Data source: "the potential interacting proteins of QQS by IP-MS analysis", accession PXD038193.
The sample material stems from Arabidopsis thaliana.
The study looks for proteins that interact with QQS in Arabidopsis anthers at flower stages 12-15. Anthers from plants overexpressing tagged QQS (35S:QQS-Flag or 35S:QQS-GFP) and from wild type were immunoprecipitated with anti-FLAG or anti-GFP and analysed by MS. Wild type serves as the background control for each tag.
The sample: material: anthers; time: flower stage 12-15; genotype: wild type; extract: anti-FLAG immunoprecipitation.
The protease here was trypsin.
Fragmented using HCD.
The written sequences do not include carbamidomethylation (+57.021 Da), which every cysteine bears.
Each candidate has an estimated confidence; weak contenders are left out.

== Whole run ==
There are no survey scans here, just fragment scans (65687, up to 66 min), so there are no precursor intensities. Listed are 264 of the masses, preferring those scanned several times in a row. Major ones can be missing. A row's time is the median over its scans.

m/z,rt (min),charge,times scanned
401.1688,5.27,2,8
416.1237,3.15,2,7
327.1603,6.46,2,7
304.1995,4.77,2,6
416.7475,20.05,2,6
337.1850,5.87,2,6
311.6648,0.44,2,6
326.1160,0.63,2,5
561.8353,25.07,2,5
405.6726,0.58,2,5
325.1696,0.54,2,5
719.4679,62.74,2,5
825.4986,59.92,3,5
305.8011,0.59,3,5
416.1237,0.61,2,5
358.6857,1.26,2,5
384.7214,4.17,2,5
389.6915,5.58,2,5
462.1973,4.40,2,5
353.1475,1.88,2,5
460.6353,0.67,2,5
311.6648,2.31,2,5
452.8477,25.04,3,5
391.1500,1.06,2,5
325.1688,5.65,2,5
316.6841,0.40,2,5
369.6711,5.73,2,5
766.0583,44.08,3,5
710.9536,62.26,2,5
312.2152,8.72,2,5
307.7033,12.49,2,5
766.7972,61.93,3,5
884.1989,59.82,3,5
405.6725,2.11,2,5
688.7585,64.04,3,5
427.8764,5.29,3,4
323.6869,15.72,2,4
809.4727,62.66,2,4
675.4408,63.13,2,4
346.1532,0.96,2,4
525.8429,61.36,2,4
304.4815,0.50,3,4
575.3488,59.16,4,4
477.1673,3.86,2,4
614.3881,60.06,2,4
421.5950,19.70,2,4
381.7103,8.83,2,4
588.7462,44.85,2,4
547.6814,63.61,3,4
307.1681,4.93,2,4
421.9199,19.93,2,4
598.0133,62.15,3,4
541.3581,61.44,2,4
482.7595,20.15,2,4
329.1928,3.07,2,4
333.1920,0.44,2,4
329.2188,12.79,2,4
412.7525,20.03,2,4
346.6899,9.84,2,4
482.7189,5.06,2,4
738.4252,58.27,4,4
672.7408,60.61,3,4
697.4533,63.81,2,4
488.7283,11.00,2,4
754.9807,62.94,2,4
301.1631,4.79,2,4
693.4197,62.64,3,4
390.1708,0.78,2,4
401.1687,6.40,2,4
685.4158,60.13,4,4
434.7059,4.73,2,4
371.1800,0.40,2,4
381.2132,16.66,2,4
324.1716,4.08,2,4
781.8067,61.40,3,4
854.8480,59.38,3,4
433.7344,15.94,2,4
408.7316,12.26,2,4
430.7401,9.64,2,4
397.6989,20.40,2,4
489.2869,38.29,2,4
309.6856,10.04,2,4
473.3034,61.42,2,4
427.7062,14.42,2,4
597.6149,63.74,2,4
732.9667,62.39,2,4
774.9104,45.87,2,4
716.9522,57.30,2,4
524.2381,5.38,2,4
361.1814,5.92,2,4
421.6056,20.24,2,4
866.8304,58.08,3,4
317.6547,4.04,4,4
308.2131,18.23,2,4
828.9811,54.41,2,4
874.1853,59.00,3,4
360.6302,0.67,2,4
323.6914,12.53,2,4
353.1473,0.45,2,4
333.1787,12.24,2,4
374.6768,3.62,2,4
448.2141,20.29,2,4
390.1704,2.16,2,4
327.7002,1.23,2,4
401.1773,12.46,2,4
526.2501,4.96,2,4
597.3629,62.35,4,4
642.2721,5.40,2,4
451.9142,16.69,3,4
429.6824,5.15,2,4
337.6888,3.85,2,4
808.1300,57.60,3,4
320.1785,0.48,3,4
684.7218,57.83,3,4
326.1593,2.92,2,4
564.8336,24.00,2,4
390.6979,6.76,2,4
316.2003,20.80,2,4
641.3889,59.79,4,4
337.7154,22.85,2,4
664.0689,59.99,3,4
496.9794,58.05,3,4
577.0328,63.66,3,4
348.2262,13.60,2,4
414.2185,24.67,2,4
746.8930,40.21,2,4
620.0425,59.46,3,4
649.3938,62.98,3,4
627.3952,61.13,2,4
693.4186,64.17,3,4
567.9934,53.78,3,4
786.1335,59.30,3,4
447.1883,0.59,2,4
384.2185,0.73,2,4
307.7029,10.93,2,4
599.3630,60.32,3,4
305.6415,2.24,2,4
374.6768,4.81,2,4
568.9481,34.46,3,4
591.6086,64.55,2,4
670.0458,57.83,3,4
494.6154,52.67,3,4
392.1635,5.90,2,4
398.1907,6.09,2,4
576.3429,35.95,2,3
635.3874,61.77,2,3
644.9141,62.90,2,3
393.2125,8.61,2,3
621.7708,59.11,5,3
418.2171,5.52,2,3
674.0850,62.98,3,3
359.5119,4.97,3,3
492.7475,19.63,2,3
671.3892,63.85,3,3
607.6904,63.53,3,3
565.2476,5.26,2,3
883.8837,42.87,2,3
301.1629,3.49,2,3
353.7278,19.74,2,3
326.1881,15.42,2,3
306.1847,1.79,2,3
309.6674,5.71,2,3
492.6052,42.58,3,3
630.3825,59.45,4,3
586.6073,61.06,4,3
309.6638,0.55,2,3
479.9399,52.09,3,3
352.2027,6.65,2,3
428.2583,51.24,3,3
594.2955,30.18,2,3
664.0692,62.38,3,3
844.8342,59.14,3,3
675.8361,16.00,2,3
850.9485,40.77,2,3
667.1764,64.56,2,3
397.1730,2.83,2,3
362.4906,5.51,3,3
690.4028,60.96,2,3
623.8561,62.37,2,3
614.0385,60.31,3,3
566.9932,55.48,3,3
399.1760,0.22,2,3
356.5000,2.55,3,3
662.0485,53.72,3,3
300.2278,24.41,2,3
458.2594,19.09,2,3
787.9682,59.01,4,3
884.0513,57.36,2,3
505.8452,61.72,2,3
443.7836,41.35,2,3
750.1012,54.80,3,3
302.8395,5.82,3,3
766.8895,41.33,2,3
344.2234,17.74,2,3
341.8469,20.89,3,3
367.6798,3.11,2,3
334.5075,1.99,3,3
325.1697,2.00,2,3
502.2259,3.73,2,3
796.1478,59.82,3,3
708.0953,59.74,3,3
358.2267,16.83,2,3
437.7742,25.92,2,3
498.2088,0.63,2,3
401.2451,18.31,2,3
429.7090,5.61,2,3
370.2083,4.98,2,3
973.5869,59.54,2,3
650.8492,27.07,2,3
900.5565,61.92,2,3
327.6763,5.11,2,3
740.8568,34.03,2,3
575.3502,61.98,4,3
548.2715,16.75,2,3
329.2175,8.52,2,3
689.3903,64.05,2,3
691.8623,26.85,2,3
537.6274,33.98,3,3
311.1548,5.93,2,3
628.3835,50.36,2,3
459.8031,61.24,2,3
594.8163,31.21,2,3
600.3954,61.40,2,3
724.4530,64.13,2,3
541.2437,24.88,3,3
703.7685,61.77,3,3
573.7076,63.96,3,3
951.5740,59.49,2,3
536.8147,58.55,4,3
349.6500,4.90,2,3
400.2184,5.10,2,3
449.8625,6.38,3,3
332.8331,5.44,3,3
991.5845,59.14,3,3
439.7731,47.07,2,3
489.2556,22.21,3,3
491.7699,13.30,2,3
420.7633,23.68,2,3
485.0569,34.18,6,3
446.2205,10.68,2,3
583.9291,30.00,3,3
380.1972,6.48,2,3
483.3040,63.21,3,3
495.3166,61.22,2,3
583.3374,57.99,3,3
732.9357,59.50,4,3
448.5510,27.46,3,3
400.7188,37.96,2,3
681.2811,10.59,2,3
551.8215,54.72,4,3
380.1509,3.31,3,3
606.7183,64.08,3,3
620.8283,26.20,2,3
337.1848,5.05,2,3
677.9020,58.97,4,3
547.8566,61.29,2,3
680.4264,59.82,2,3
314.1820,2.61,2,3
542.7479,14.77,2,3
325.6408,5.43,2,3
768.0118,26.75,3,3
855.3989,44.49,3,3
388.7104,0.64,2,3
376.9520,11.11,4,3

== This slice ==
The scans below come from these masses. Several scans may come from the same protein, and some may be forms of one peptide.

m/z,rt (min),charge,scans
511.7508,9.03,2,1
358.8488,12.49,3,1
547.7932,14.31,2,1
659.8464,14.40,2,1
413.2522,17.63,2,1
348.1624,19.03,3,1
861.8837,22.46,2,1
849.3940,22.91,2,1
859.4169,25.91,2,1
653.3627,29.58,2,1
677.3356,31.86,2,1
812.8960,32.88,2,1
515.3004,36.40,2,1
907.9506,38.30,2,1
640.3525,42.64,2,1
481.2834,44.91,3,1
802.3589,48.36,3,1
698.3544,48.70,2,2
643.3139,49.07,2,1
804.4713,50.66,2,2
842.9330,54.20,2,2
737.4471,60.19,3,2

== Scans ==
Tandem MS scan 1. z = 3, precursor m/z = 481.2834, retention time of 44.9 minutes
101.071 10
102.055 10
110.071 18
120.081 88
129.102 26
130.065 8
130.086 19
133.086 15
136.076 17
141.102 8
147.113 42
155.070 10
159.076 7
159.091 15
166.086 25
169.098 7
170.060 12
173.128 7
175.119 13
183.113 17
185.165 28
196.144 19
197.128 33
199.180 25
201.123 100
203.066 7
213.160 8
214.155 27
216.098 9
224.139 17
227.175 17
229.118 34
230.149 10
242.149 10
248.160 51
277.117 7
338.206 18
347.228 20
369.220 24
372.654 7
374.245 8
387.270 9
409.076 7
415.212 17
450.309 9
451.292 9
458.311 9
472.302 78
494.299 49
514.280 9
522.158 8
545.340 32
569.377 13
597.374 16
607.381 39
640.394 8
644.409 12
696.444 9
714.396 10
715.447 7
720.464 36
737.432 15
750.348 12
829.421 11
Possible peptides: {"NTLLSTPAVSAVIR": "90%"}
Protein: Probable phosphoglucomutase, cytoplasmic 1 (At1g23190, O49299)
Assigned peaks:
  175.119 y1
  216.098 b2
  387.270 y3
  458.311 y4
  545.340 y5
  644.409 y6
  715.447 y7

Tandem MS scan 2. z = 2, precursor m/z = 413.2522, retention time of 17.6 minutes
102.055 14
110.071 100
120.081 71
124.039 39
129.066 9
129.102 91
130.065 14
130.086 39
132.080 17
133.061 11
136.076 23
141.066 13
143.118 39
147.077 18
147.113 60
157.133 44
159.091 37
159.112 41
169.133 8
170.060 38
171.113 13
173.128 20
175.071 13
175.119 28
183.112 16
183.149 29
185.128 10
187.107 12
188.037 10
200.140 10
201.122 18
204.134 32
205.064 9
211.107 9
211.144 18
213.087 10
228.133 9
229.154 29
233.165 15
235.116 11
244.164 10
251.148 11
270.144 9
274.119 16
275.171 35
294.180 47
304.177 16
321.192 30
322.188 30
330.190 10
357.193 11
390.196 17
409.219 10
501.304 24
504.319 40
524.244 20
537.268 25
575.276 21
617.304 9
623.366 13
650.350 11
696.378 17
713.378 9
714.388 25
Possible peptides: {"ALHPIFK": "90%"}
Protein: Putative 4-hydroxy-4-methyl-2-oxoglutarate aldolase 3 (At5g56260, Q9FH13)
Assigned peaks:
  110.071 imm H
  120.081 imm F
  129.102 y1-H2O
  130.086 y1-NH3
  147.113 y1
  157.133 a2
  185.128 b2
  294.180 y2
  304.177 b3-H2O
  321.192 y5²⁺
  322.188 b3
  504.319 y4

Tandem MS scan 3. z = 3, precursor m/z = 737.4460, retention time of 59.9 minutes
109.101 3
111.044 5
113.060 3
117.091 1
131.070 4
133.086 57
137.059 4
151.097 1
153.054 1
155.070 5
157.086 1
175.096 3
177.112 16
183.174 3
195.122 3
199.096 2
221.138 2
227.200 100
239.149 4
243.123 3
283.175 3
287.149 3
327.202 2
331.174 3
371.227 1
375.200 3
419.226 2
Possible peptides: none found

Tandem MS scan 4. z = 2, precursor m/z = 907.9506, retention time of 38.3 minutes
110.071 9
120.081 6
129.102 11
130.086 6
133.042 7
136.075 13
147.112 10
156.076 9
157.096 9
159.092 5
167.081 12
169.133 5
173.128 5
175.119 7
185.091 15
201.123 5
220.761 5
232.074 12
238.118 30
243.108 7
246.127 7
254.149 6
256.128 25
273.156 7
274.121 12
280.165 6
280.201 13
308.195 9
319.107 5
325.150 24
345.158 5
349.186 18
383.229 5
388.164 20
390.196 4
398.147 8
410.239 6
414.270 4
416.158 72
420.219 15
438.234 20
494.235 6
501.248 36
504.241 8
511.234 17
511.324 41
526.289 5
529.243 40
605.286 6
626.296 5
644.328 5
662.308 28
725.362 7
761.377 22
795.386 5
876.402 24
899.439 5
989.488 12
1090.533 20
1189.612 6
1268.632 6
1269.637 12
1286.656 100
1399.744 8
Possible peptides: {"PSACLPVTIDVGTNNEK": "99%"}
Protein: NADP-dependent malic enzyme 4, chloroplastic (NADP-ME4, Q9CA83) (or a close relative)
Assigned peaks:
  129.102 y1-H2O
  130.086 y1-NH3
  133.042 imm C(cam)
  147.112 y1
  157.096 a2
  167.081 b2-H2O
  173.128 VT-CO internal
  185.091 b2
  201.123 VT internal
  232.074 AC internal
  238.118 b3-H2O
  246.127 CL-CO internal
  256.128 b3
  274.121 CL internal
  319.107 SAC internal
  345.158 ACL internal
  388.164 a4
  390.196 y3
  398.147 b4-H2O
  416.158 b4
  501.248 a5
  504.241 y4
  511.234 b5-H2O
  526.289 PVTID internal
  529.243 b5
  605.286 y5
  626.296 b6
  662.308 y6
  725.362 b7
  761.377 y7
  876.402 y8
  899.439 parent-NH3²⁺
  989.488 y9
  1090.533 y10
  1189.612 y11
  1269.637 y12-NH3
  1286.656 y12
  1399.744 y13

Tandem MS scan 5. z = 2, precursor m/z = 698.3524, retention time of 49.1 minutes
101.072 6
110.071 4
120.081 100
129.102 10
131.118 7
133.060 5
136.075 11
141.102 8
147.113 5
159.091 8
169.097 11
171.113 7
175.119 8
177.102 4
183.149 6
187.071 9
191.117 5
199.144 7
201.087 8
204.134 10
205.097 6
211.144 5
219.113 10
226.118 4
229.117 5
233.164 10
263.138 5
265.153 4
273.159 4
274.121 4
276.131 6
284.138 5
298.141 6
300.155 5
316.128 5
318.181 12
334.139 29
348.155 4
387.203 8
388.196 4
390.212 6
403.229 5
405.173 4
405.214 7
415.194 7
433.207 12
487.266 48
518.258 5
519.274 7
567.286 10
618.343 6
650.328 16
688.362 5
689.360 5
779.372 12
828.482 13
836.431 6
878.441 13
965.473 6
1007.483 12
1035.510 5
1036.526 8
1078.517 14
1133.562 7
Possible peptides: {"LGFAEVEYPWGK": "99%"}
Protein: Acyltransferase GLAUCE (GLC, O80816)
Assigned peaks:
  120.081 imm F
  129.102 y1-H2O
  136.075 imm Y
  147.113 y1
  159.091 imm W
  171.113 b2
  177.102 GF-CO internal
  191.117 FA-CO internal
  201.087 AE internal
  204.134 y2
  205.097 GF internal
  219.113 FA internal
  229.117 EV internal
  276.131 GFA internal
  284.138 PW internal
  300.155 AEV internal
  318.181 b3
  348.155 FAE internal
  390.212 y3
  487.266 y4
  518.258 b5
  650.328 y5
  779.372 y6
  878.441 y7
  1007.483 y8
  1078.517 y9

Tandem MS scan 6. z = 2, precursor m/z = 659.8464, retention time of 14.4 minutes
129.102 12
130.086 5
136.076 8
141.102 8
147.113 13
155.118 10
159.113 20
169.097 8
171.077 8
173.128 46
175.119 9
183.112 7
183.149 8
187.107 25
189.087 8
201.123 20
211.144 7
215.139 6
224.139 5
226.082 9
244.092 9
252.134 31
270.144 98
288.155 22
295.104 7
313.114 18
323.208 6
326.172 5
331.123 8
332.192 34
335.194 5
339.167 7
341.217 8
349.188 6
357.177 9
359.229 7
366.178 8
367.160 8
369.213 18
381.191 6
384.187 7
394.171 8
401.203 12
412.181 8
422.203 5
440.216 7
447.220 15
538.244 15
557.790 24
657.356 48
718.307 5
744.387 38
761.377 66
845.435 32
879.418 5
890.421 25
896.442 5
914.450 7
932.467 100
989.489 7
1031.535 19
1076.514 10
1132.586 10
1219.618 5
Possible peptides: {"VSTVSTSPIDGQK": "99%"}
Protein: Probable phosphoglucomutase, cytoplasmic 1 (At1g23190, O49299)
Assigned peaks:
  129.102 y1-H2O
  130.086 y1-NH3
  147.113 y1
  159.113 a2
  169.097 b2-H2O
  171.077 ST-H2O internal
  173.128 TV-CO internal
  183.112 TV-H2O internal
  183.149 PI-CO internal
  187.107 b2
  189.087 ST internal
  201.123 TV internal
  211.144 PI internal
  270.144 b3-H2O
  288.155 b3
  326.172 PID internal
  332.192 y3
  369.213 b4-H2O
  447.220 y4
  557.790 y11-H2O²⁺
  657.356 y6
  744.387 y7
  845.435 y8
  914.450 y9-H2O
  932.467 y9
  1031.535 y10
  1132.586 y11
  1219.618 y12

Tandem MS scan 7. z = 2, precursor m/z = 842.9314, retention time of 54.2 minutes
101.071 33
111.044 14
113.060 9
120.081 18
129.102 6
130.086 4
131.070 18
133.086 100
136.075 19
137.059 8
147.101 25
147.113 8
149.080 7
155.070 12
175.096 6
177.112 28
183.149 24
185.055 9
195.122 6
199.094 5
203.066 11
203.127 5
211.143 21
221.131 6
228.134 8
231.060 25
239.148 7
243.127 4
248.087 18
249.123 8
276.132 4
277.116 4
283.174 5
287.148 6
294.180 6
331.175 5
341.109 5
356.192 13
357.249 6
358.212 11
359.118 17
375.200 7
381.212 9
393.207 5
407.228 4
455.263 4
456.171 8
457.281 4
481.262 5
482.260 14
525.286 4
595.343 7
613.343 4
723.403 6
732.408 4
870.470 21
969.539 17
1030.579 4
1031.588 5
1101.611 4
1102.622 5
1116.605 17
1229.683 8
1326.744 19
Possible peptides: {"DDQPLFVFQITSFK": "99%"}
Protein: Acyltransferase GLAUCE (GLC, O80816)
Assigned peaks:
  101.071 imm Q
  120.081 imm F
  129.102 y1-H2O
  130.086 y1-NH3
  147.113 y1
  203.066 a2
  231.060 b2
  294.180 y2
  341.109 b3-H2O
  358.212 PLF internal
  359.118 b3
  375.200 VFQ internal
  381.212 y3
  456.171 b4
  457.281 PLFV internal
  482.260 y4
  595.343 y5
  723.403 y6
  732.408 PLFVFQ internal
  870.470 y7
  969.539 y8
  1116.605 y9
  1229.683 y10
  1326.744 y11

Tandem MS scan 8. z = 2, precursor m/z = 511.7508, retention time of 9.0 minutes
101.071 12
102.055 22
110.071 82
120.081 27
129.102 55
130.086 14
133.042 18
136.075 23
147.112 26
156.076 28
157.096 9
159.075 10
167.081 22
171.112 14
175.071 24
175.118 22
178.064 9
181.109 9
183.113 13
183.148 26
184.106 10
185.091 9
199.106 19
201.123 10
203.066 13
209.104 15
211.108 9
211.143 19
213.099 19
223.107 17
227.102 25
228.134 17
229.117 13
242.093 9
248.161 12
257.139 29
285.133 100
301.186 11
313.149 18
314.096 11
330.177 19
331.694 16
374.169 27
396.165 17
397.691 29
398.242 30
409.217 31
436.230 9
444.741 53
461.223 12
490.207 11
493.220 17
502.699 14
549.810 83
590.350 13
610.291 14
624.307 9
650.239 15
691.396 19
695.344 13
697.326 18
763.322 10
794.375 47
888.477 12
Possible peptides: {"DSETSAALTK": "90%"}
Protein: Glucose-6-phosphate 1-dehydrogenase 2, chloroplastic (G6PD2, Q9FY99)
Assigned peaks:
  102.055 imm E
  129.102 y1-H2O
  130.086 y1-NH3
  147.112 y1
  175.071 a2
  203.066 b2
  248.161 y2
  314.096 b3-H2O
  590.350 y6
  691.396 y7

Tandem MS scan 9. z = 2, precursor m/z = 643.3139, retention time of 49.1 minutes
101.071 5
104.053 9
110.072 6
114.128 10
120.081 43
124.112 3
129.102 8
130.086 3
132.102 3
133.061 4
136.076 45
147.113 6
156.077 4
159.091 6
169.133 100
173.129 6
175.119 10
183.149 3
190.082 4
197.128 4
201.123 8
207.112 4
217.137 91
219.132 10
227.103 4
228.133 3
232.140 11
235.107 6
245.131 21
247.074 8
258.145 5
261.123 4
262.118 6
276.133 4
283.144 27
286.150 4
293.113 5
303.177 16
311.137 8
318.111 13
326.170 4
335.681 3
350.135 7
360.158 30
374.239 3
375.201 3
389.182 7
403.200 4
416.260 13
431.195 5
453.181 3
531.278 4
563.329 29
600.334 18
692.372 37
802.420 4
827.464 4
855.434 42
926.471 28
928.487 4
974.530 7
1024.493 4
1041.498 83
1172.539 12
Possible peptides: {"LMDAYEFLAGR": "99%"}
Protein: Acyltransferase GLAUCE (GLC, O80816)
Assigned peaks:
  104.053 imm M
  120.081 imm F
  136.076 imm Y
  175.119 y1
  207.112 AY-CO internal
  217.137 a2
  232.140 y2
  235.107 AY internal
  245.131 b2
  247.074 MD internal
  286.150 y3-NH3
  293.113 YE internal
  303.177 y3
  318.111 MDA internal
  350.135 DAY internal
  360.158 b3
  403.200 a4
  416.260 y4
  431.195 b4
  563.329 y5
  692.372 y6
  855.434 y7
  926.471 y8
  1041.498 y9
  1172.539 y10

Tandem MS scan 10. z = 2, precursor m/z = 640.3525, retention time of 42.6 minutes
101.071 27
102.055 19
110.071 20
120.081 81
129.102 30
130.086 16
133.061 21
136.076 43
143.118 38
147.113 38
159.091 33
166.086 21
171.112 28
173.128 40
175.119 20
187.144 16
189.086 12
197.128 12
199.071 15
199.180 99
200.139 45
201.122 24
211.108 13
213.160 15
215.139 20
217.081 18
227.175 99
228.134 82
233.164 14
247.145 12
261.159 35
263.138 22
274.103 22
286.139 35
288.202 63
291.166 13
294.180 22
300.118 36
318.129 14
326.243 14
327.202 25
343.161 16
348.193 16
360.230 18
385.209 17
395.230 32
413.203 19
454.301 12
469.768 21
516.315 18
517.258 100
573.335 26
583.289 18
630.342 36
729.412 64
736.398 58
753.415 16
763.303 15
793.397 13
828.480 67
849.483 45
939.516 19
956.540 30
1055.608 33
Possible peptides: {"ESTILYAVDIR": "90%"}
Protein: Acyltransferase GLAUCE (GLC, O80816)
Assigned peaks:
  102.055 a1
  136.076 imm Y
  175.119 y1
  189.086 a2
  199.071 b2-H2O
  217.081 b2
  288.202 y2
  300.118 b3-H2O
  318.129 b3
  413.203 b4-H2O
  573.335 y5
  736.398 y6
  849.483 y7

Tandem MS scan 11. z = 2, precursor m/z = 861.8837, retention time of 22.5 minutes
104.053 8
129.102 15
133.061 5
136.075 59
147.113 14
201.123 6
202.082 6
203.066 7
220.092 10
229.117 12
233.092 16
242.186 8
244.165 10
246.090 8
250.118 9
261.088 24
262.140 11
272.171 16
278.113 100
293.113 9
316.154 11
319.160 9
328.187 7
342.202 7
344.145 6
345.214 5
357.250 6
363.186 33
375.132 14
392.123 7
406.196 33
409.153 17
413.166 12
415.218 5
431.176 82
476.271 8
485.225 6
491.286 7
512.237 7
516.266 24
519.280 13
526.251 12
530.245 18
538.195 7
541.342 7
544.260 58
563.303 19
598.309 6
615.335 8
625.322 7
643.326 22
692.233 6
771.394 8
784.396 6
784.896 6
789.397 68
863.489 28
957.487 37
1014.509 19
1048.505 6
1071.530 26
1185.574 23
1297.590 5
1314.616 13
Possible peptides: {"YNMENGGPAPESITDK": "99%"}
Protein: Probable phosphoglucomutase, cytoplasmic 1 (At1g23190, O49299) (or a close relative)
Assigned peaks:
  104.053 imm M
  129.102 y1-H2O
  136.075 imm Y
  147.113 y1
  201.123 SI internal
  246.090 NM internal
  250.118 a2
  261.088 b2-NH3
  262.140 y2
  278.113 b2
  363.186 y3
  375.132 NME internal
  392.123 b3-NH3
  409.153 b3
  476.271 y4
  538.195 b4
  563.303 y5
  692.233 b6-NH3
  771.394 y7-H2O
  789.397 y7
  957.487 y9
  1014.509 y10
  1071.530 y11
  1185.574 y12
  1297.590 y13-NH3
  1314.616 y13

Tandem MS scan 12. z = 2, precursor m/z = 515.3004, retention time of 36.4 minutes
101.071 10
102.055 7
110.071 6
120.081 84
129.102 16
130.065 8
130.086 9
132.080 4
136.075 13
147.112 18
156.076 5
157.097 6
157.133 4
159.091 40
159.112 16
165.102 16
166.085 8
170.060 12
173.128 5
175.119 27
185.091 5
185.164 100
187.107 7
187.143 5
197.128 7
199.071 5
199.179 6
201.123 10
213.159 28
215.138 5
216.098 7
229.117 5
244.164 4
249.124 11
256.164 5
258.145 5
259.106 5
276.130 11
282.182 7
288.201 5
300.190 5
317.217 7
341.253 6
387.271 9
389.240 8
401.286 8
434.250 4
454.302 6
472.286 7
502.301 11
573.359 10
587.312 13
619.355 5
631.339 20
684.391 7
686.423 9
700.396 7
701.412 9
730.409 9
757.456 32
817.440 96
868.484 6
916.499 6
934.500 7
Possible peptides: {"LVSVEDIVR": "99%"}
Protein: Probable phosphoglucomutase, cytoplasmic 1 (At1g23190, O49299)
Assigned peaks:
  102.055 imm E
  175.119 y1
  185.164 a2
  213.159 b2
  282.182 b3-H2O
  300.190 b3
  387.271 y3
  502.301 y4
  631.339 y5
  730.409 y6
  817.440 y7
  916.499 y8

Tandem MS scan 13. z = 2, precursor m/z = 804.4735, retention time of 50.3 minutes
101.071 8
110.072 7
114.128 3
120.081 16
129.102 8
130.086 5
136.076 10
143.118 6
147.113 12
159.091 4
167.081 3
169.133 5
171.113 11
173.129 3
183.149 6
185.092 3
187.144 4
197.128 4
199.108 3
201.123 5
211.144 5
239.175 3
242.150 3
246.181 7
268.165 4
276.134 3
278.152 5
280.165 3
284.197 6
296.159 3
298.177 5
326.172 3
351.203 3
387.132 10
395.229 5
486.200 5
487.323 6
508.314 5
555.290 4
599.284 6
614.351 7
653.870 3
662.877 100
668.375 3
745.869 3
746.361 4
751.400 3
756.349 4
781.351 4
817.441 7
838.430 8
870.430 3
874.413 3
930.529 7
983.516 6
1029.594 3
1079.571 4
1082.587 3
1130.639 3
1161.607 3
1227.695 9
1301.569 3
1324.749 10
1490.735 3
Possible peptides: {"GLLPPTVISQDLQVK": "99%"}
Protein: NADP-dependent malic enzyme 4, chloroplastic (NADP-ME4, Q9CA83)
Assigned peaks:
  101.071 imm Q
  129.102 y1-H2O
  130.086 y1-NH3
  143.118 a2
  147.113 y1
  171.113 b2
  173.129 TV-CO internal
  183.149 LP-CO internal
  199.108 PT internal
  201.123 TV internal
  211.144 LP internal
  242.150 LQ internal
  246.181 y2
  278.152 PPT-H2O internal
  280.165 PTV-H2O internal
  284.197 b3
  296.159 PPT internal
  298.177 PTV internal
  395.229 PPTV internal
  487.323 y4
  508.314 PPTVI internal
  614.351 y11²⁺
  653.870 y12-H2O²⁺
  662.877 y12²⁺
  817.441 y7
  930.529 y8
  1029.594 y9
  1130.639 y10
  1227.695 y11
  1324.749 y12

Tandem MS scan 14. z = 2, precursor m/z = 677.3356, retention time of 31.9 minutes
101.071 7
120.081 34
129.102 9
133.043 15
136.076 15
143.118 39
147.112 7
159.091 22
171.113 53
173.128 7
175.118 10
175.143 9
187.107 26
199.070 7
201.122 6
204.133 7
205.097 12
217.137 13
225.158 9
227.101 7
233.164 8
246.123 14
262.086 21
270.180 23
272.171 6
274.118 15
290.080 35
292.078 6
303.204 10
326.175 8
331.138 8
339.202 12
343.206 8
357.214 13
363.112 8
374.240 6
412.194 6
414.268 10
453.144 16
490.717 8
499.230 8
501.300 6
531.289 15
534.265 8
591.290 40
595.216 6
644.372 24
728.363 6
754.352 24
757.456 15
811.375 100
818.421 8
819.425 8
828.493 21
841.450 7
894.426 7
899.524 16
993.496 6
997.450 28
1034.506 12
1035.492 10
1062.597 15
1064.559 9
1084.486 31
Possible peptides: {"CEYAAILSTPAR picked at isotope +2": "90%"}
Protein: Glucosidase 2 subunit beta (PSL4, Q9FM96)
Assigned peaks:
  133.043 a1
  136.076 imm Y
  175.118 y1
  262.086 a2
  290.080 b2
  343.206 y3
  453.144 b3
  531.289 y5
  595.216 b5
  644.372 y6
  757.456 y7
  828.493 y8
  899.524 y9
  1062.597 y10

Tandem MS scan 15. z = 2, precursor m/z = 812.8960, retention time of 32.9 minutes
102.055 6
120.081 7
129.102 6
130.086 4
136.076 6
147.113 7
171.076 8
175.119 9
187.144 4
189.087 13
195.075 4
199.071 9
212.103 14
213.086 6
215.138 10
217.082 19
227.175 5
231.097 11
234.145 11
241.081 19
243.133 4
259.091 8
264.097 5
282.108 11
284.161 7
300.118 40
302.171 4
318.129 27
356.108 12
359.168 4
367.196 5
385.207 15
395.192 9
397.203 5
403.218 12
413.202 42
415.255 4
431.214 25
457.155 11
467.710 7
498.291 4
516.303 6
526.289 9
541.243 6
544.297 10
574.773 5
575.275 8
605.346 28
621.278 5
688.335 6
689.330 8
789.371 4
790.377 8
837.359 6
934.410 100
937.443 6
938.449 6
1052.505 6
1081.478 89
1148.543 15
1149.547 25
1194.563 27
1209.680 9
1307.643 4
Possible peptides: {"ESTLIFPSEETSER": "90%"}
Protein: Acyltransferase GLAUCE (GLC, O80816)
Assigned peaks:
  102.055 a1
  120.081 imm F
  175.119 y1
  187.144 TL-CO internal
  189.087 a2
  199.071 b2-H2O
  213.086 ET-H2O internal
  215.138 TL internal
  217.082 b2
  227.175 LI internal
  231.097 ET internal
  241.081 EE-H2O internal
  259.091 EE internal
  284.161 STL-H2O internal
  300.118 b3-H2O
  302.171 STL internal
  318.129 b3
  403.218 a4
  413.202 b4-H2O
  415.255 STLI internal
  431.214 b4
  467.710 y8²⁺
  516.303 a5
  526.289 b5-H2O
  541.243 y9²⁺
  544.297 b5
  621.278 y5
  837.359 y7
  934.410 y8
  1081.478 y9
  1194.563 y10
  1307.643 y11

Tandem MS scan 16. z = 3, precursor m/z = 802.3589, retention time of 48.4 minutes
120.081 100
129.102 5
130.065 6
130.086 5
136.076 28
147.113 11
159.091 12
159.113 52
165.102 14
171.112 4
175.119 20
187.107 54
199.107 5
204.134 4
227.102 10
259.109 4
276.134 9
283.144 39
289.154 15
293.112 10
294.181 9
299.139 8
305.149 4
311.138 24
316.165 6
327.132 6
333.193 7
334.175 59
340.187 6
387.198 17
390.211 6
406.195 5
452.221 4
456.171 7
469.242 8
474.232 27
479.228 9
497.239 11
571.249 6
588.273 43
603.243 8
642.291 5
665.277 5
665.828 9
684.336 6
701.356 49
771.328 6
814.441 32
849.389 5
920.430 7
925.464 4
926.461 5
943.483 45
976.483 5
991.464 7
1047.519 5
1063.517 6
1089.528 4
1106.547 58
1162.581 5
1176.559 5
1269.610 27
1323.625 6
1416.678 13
Possible peptides: {"FQDCETTTVFEATSEHLDFK": "90%"}
Protein: Acyltransferase GLAUCE (GLC, O80816)
Assigned peaks:
  120.081 imm F
  129.102 y1-H2O
  130.086 y1-NH3
  147.113 y1
  259.109 b2-NH3
  276.134 b2
  294.181 y2
  976.483 y8
  1047.519 y9
  1176.559 y10
  1323.625 y11

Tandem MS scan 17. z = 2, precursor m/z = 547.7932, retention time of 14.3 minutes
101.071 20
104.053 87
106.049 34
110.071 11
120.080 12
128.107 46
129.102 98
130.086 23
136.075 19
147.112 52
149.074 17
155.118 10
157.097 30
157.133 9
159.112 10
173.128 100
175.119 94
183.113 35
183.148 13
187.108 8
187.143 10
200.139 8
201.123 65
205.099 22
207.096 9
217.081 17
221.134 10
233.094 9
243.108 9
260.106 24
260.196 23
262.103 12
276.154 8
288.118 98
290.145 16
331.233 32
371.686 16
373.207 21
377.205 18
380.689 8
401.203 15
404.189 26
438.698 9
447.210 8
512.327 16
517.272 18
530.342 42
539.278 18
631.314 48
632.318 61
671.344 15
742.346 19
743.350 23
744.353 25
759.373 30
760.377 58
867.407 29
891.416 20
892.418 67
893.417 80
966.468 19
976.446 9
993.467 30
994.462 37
Possible peptides: {"KVEDFVTEK": "90%"}
Protein: Glucosidase 2 subunit beta (PSL4, Q9FM96)
Assigned peaks:
  120.080 imm F
  129.102 y1-H2O
  130.086 y1-NH3
  147.112 y1
  276.154 y2
  377.205 y3
  539.278 parent-NH3²⁺
  867.407 y7
  966.468 y8

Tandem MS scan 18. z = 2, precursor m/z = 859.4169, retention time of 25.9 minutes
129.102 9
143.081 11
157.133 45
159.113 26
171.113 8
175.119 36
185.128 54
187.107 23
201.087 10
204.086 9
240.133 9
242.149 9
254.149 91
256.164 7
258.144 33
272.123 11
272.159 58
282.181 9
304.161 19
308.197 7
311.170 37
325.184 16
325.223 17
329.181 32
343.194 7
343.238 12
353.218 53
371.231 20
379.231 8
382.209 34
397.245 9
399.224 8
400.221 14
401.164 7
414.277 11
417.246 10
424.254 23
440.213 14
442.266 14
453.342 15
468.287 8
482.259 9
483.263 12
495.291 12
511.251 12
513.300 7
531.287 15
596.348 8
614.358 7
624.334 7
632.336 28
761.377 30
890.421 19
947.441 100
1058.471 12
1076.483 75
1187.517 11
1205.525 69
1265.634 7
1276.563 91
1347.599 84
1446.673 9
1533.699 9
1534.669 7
Possible peptides: {"ALSVAAEEGEETNLER": "99%"}
Protein: Acyltransferase GLAUCE (GLC, O80816)
Assigned peaks:
  143.081 AA internal
  157.133 a2
  159.113 SV-CO internal
  171.113 VA internal
  175.119 y1
  185.128 b2
  187.107 SV internal
  201.087 AE internal
  240.133 SVA-H2O internal
  242.149 VAA internal
  254.149 b3-H2O
  258.144 SVA internal
  272.123 AAE internal
  272.159 b3
  304.161 y2
  311.170 TNL-H2O internal
  329.181 TNL internal
  353.218 b4-H2O
  371.231 b4
  400.221 y3-NH3
  401.164 AAEE internal
  417.246 y3
  424.254 b5-H2O
  442.266 b5
  495.291 b6-H2O
  513.300 b6
  531.287 y4
  624.334 b7-H2O
  632.336 y5
  761.377 y6
  890.421 y7
  947.441 y8
  1058.471 y9-H2O
  1076.483 y9
  1187.517 y10-H2O
  1205.525 y10
  1276.563 y11
  1347.599 y12
  1446.673 y13
  1533.699 y14

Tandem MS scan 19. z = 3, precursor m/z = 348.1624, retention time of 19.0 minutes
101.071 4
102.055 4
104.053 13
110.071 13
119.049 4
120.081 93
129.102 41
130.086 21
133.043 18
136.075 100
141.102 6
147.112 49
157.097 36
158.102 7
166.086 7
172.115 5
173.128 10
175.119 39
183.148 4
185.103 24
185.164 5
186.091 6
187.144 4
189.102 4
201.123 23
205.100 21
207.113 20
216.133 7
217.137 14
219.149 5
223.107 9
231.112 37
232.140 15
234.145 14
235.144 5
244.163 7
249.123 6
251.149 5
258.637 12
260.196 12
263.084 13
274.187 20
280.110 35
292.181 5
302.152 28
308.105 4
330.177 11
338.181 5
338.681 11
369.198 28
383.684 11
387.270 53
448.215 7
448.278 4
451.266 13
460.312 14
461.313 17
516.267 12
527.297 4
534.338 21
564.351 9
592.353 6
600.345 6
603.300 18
Possible peptides: {"EFYSFHGR": "99%"}
Protein: Glucosidase 2 subunit beta (PSL4, Q9FM96)
Assigned peaks:
  102.055 a1
  110.071 imm H
  120.081 imm F
  136.075 imm Y
  175.119 y1
  185.103 y3²⁺
  232.140 y2
  249.123 a2
  258.637 y4²⁺
  302.152 y5²⁺
  369.198 y3
  383.684 y6²⁺
  448.215 y7-H2O²⁺
  516.267 y4
  603.300 y5

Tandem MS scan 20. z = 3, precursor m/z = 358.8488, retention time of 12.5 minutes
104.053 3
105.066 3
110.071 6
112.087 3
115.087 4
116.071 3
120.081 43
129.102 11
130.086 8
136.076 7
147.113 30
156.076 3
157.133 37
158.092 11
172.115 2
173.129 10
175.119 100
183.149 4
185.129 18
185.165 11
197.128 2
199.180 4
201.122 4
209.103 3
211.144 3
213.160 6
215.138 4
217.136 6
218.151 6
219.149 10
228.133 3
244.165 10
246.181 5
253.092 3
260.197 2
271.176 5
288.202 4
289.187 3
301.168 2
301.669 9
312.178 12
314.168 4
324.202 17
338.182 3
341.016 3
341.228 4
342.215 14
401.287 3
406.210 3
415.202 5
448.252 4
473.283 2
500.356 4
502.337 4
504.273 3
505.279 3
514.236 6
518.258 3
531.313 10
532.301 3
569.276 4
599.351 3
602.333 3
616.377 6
Possible peptides: {"FVGGSLSDHR": "90%"}
Protein: NADP-dependent malic enzyme 4, chloroplastic (NADP-ME4, Q9CA83)
Assigned peaks:
  110.071 imm H
  112.087 imm R-NH3
  120.081 imm F
  158.092 y1-NH3
  175.119 y1
  219.149 a2
  312.178 y2
  314.168 y5²⁺
  514.236 y4

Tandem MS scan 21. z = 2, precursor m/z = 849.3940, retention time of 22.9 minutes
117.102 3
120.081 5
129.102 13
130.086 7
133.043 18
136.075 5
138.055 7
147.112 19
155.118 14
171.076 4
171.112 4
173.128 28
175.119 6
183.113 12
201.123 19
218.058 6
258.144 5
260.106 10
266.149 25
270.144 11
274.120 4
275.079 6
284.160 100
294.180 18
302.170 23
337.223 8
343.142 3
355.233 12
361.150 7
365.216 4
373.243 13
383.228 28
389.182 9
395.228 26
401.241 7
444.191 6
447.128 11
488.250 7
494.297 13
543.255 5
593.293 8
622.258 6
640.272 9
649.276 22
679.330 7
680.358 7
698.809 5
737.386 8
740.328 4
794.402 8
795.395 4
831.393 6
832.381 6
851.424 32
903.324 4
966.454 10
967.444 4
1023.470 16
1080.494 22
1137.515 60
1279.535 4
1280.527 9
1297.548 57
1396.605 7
Possible peptides: {"LSTVCGGGDGGGGEVTFK": "99%"}
Protein: hypothetical protein (AT9943_LOCUS23038, A0A7G2FJQ5)
Assigned peaks:
  120.081 imm F
  129.102 y1-H2O
  130.086 y1-NH3
  133.043 imm C(cam)
  147.112 y1
  173.128 a2
  183.113 b2-H2O
  201.123 b2
  218.058 CG internal
  260.106 VC internal
  275.079 CGG internal
  284.160 b3-H2O
  294.180 y2
  302.170 b3
  373.243 a4
  383.228 b4-H2O
  395.228 y3
  401.241 b4
  494.297 y4
  543.255 b5-H2O
  640.272 y14-H2O²⁺
  649.276 y14²⁺
  680.358 y6
  698.809 y15²⁺
  737.386 y7
  740.328 y16-H2O²⁺
  794.402 y8
  851.424 y9
  966.454 y10
  1023.470 y11
  1080.494 y12
  1137.515 y13
  1279.535 y14-H2O
  1280.527 y14-NH3
  1297.548 y14
  1396.605 y15

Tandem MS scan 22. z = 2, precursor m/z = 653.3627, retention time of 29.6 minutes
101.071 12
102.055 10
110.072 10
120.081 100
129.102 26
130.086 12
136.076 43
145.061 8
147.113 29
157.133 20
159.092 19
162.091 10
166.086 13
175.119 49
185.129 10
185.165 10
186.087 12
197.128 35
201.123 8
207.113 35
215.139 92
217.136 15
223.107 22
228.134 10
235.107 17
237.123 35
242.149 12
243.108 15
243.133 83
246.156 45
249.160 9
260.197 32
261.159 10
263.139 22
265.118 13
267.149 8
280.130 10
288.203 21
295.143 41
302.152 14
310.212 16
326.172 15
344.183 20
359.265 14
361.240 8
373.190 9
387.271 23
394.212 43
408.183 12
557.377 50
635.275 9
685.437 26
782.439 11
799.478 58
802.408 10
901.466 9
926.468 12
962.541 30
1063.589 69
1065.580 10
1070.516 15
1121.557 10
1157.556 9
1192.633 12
Possible peptides: {"IETYNQGLVIR": "99%"}
Protein: Glucosidase 2 subunit beta (PSL4, Q9FM96)
Assigned peaks:
  101.071 imm Q
  102.055 imm E
  136.076 imm Y
  175.119 y1
  186.087 QG internal
  215.139 a2
  237.123 TY-CO internal
  243.108 NQ internal
  243.133 b2
  265.118 TY internal
  288.203 y2
  326.172 b3-H2O
  344.183 b3
  387.271 y3
  557.377 y5
  685.437 y6
  799.478 y7
  962.541 y8
  1063.589 y9
  1192.633 y10

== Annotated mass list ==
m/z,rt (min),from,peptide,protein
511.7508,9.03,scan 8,DSETSAALTK,G6PD2
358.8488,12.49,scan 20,FVGGSLSDHR,NADP-ME4
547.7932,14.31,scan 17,KVEDFVTEK,PSL4
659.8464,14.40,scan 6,VSTVSTSPIDGQK,At1g23190
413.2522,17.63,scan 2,ALHPIFK,At5g56260
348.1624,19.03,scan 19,EFYSFHGR,PSL4
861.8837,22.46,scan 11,YNMENGGPAPESITDK,At1g23190 (or a close relative)
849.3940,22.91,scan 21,LSTVCGGGDGGGGEVTFK,hypothetical protein (A0A7G2FJQ5)
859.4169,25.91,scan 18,ALSVAAEEGEETNLER,GLC
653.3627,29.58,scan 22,IETYNQGLVIR,PSL4
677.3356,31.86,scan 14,CEYAAILSTPAR picked at isotope +2,PSL4
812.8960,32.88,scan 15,ESTLIFPSEETSER,GLC
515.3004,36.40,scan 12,LVSVEDIVR,At1g23190
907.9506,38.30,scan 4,PSACLPVTIDVGTNNEK,NADP-ME4 (or a close relative)
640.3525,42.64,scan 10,ESTILYAVDIR,GLC
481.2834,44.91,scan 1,NTLLSTPAVSAVIR,At1g23190
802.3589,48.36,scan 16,FQDCETTTVFEATSEHLDFK,GLC
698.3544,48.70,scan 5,LGFAEVEYPWGK,GLC
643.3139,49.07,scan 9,LMDAYEFLAGR,GLC
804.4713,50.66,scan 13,GLLPPTVISQDLQVK,NADP-ME4
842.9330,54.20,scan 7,DDQPLFVFQITSFK,GLC
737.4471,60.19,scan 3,unknown,-

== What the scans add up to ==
- Scans 1, 6, 11 and 12: 4 peptides of Probable phosphoglucomutase, cytoplasmic 1 (At1g23190, O49299). These scans cover residues 5-17, 91-104, 137-152 and 426-434 of its 583 residues. 1 of the peptides could also come from a close relative.
- Scans 4, 13 and 20: 3 peptides of NADP-dependent malic enzyme 4, chloroplastic (NADP-ME4, Q9CA83). These scans cover residues 134-148, 277-293 and 379-388 of its 646 residues. 1 of the peptides could also come from a close relative.
- Scans 5, 7, 9, 10, 15, 16 and 18: 7 peptides of Acyltransferase GLAUCE (GLC, O80816). These scans cover residues 22-35, 79-89, 146-159, 224-243, 284-310 and 388-399 of its 450 residues.
- Scans 14, 17, 19 and 22: 4 peptides of Glucosidase 2 subunit beta (PSL4, Q9FM96). These scans cover residues 148-158, 337-345, 521-528 and 608-619 of its 647 residues.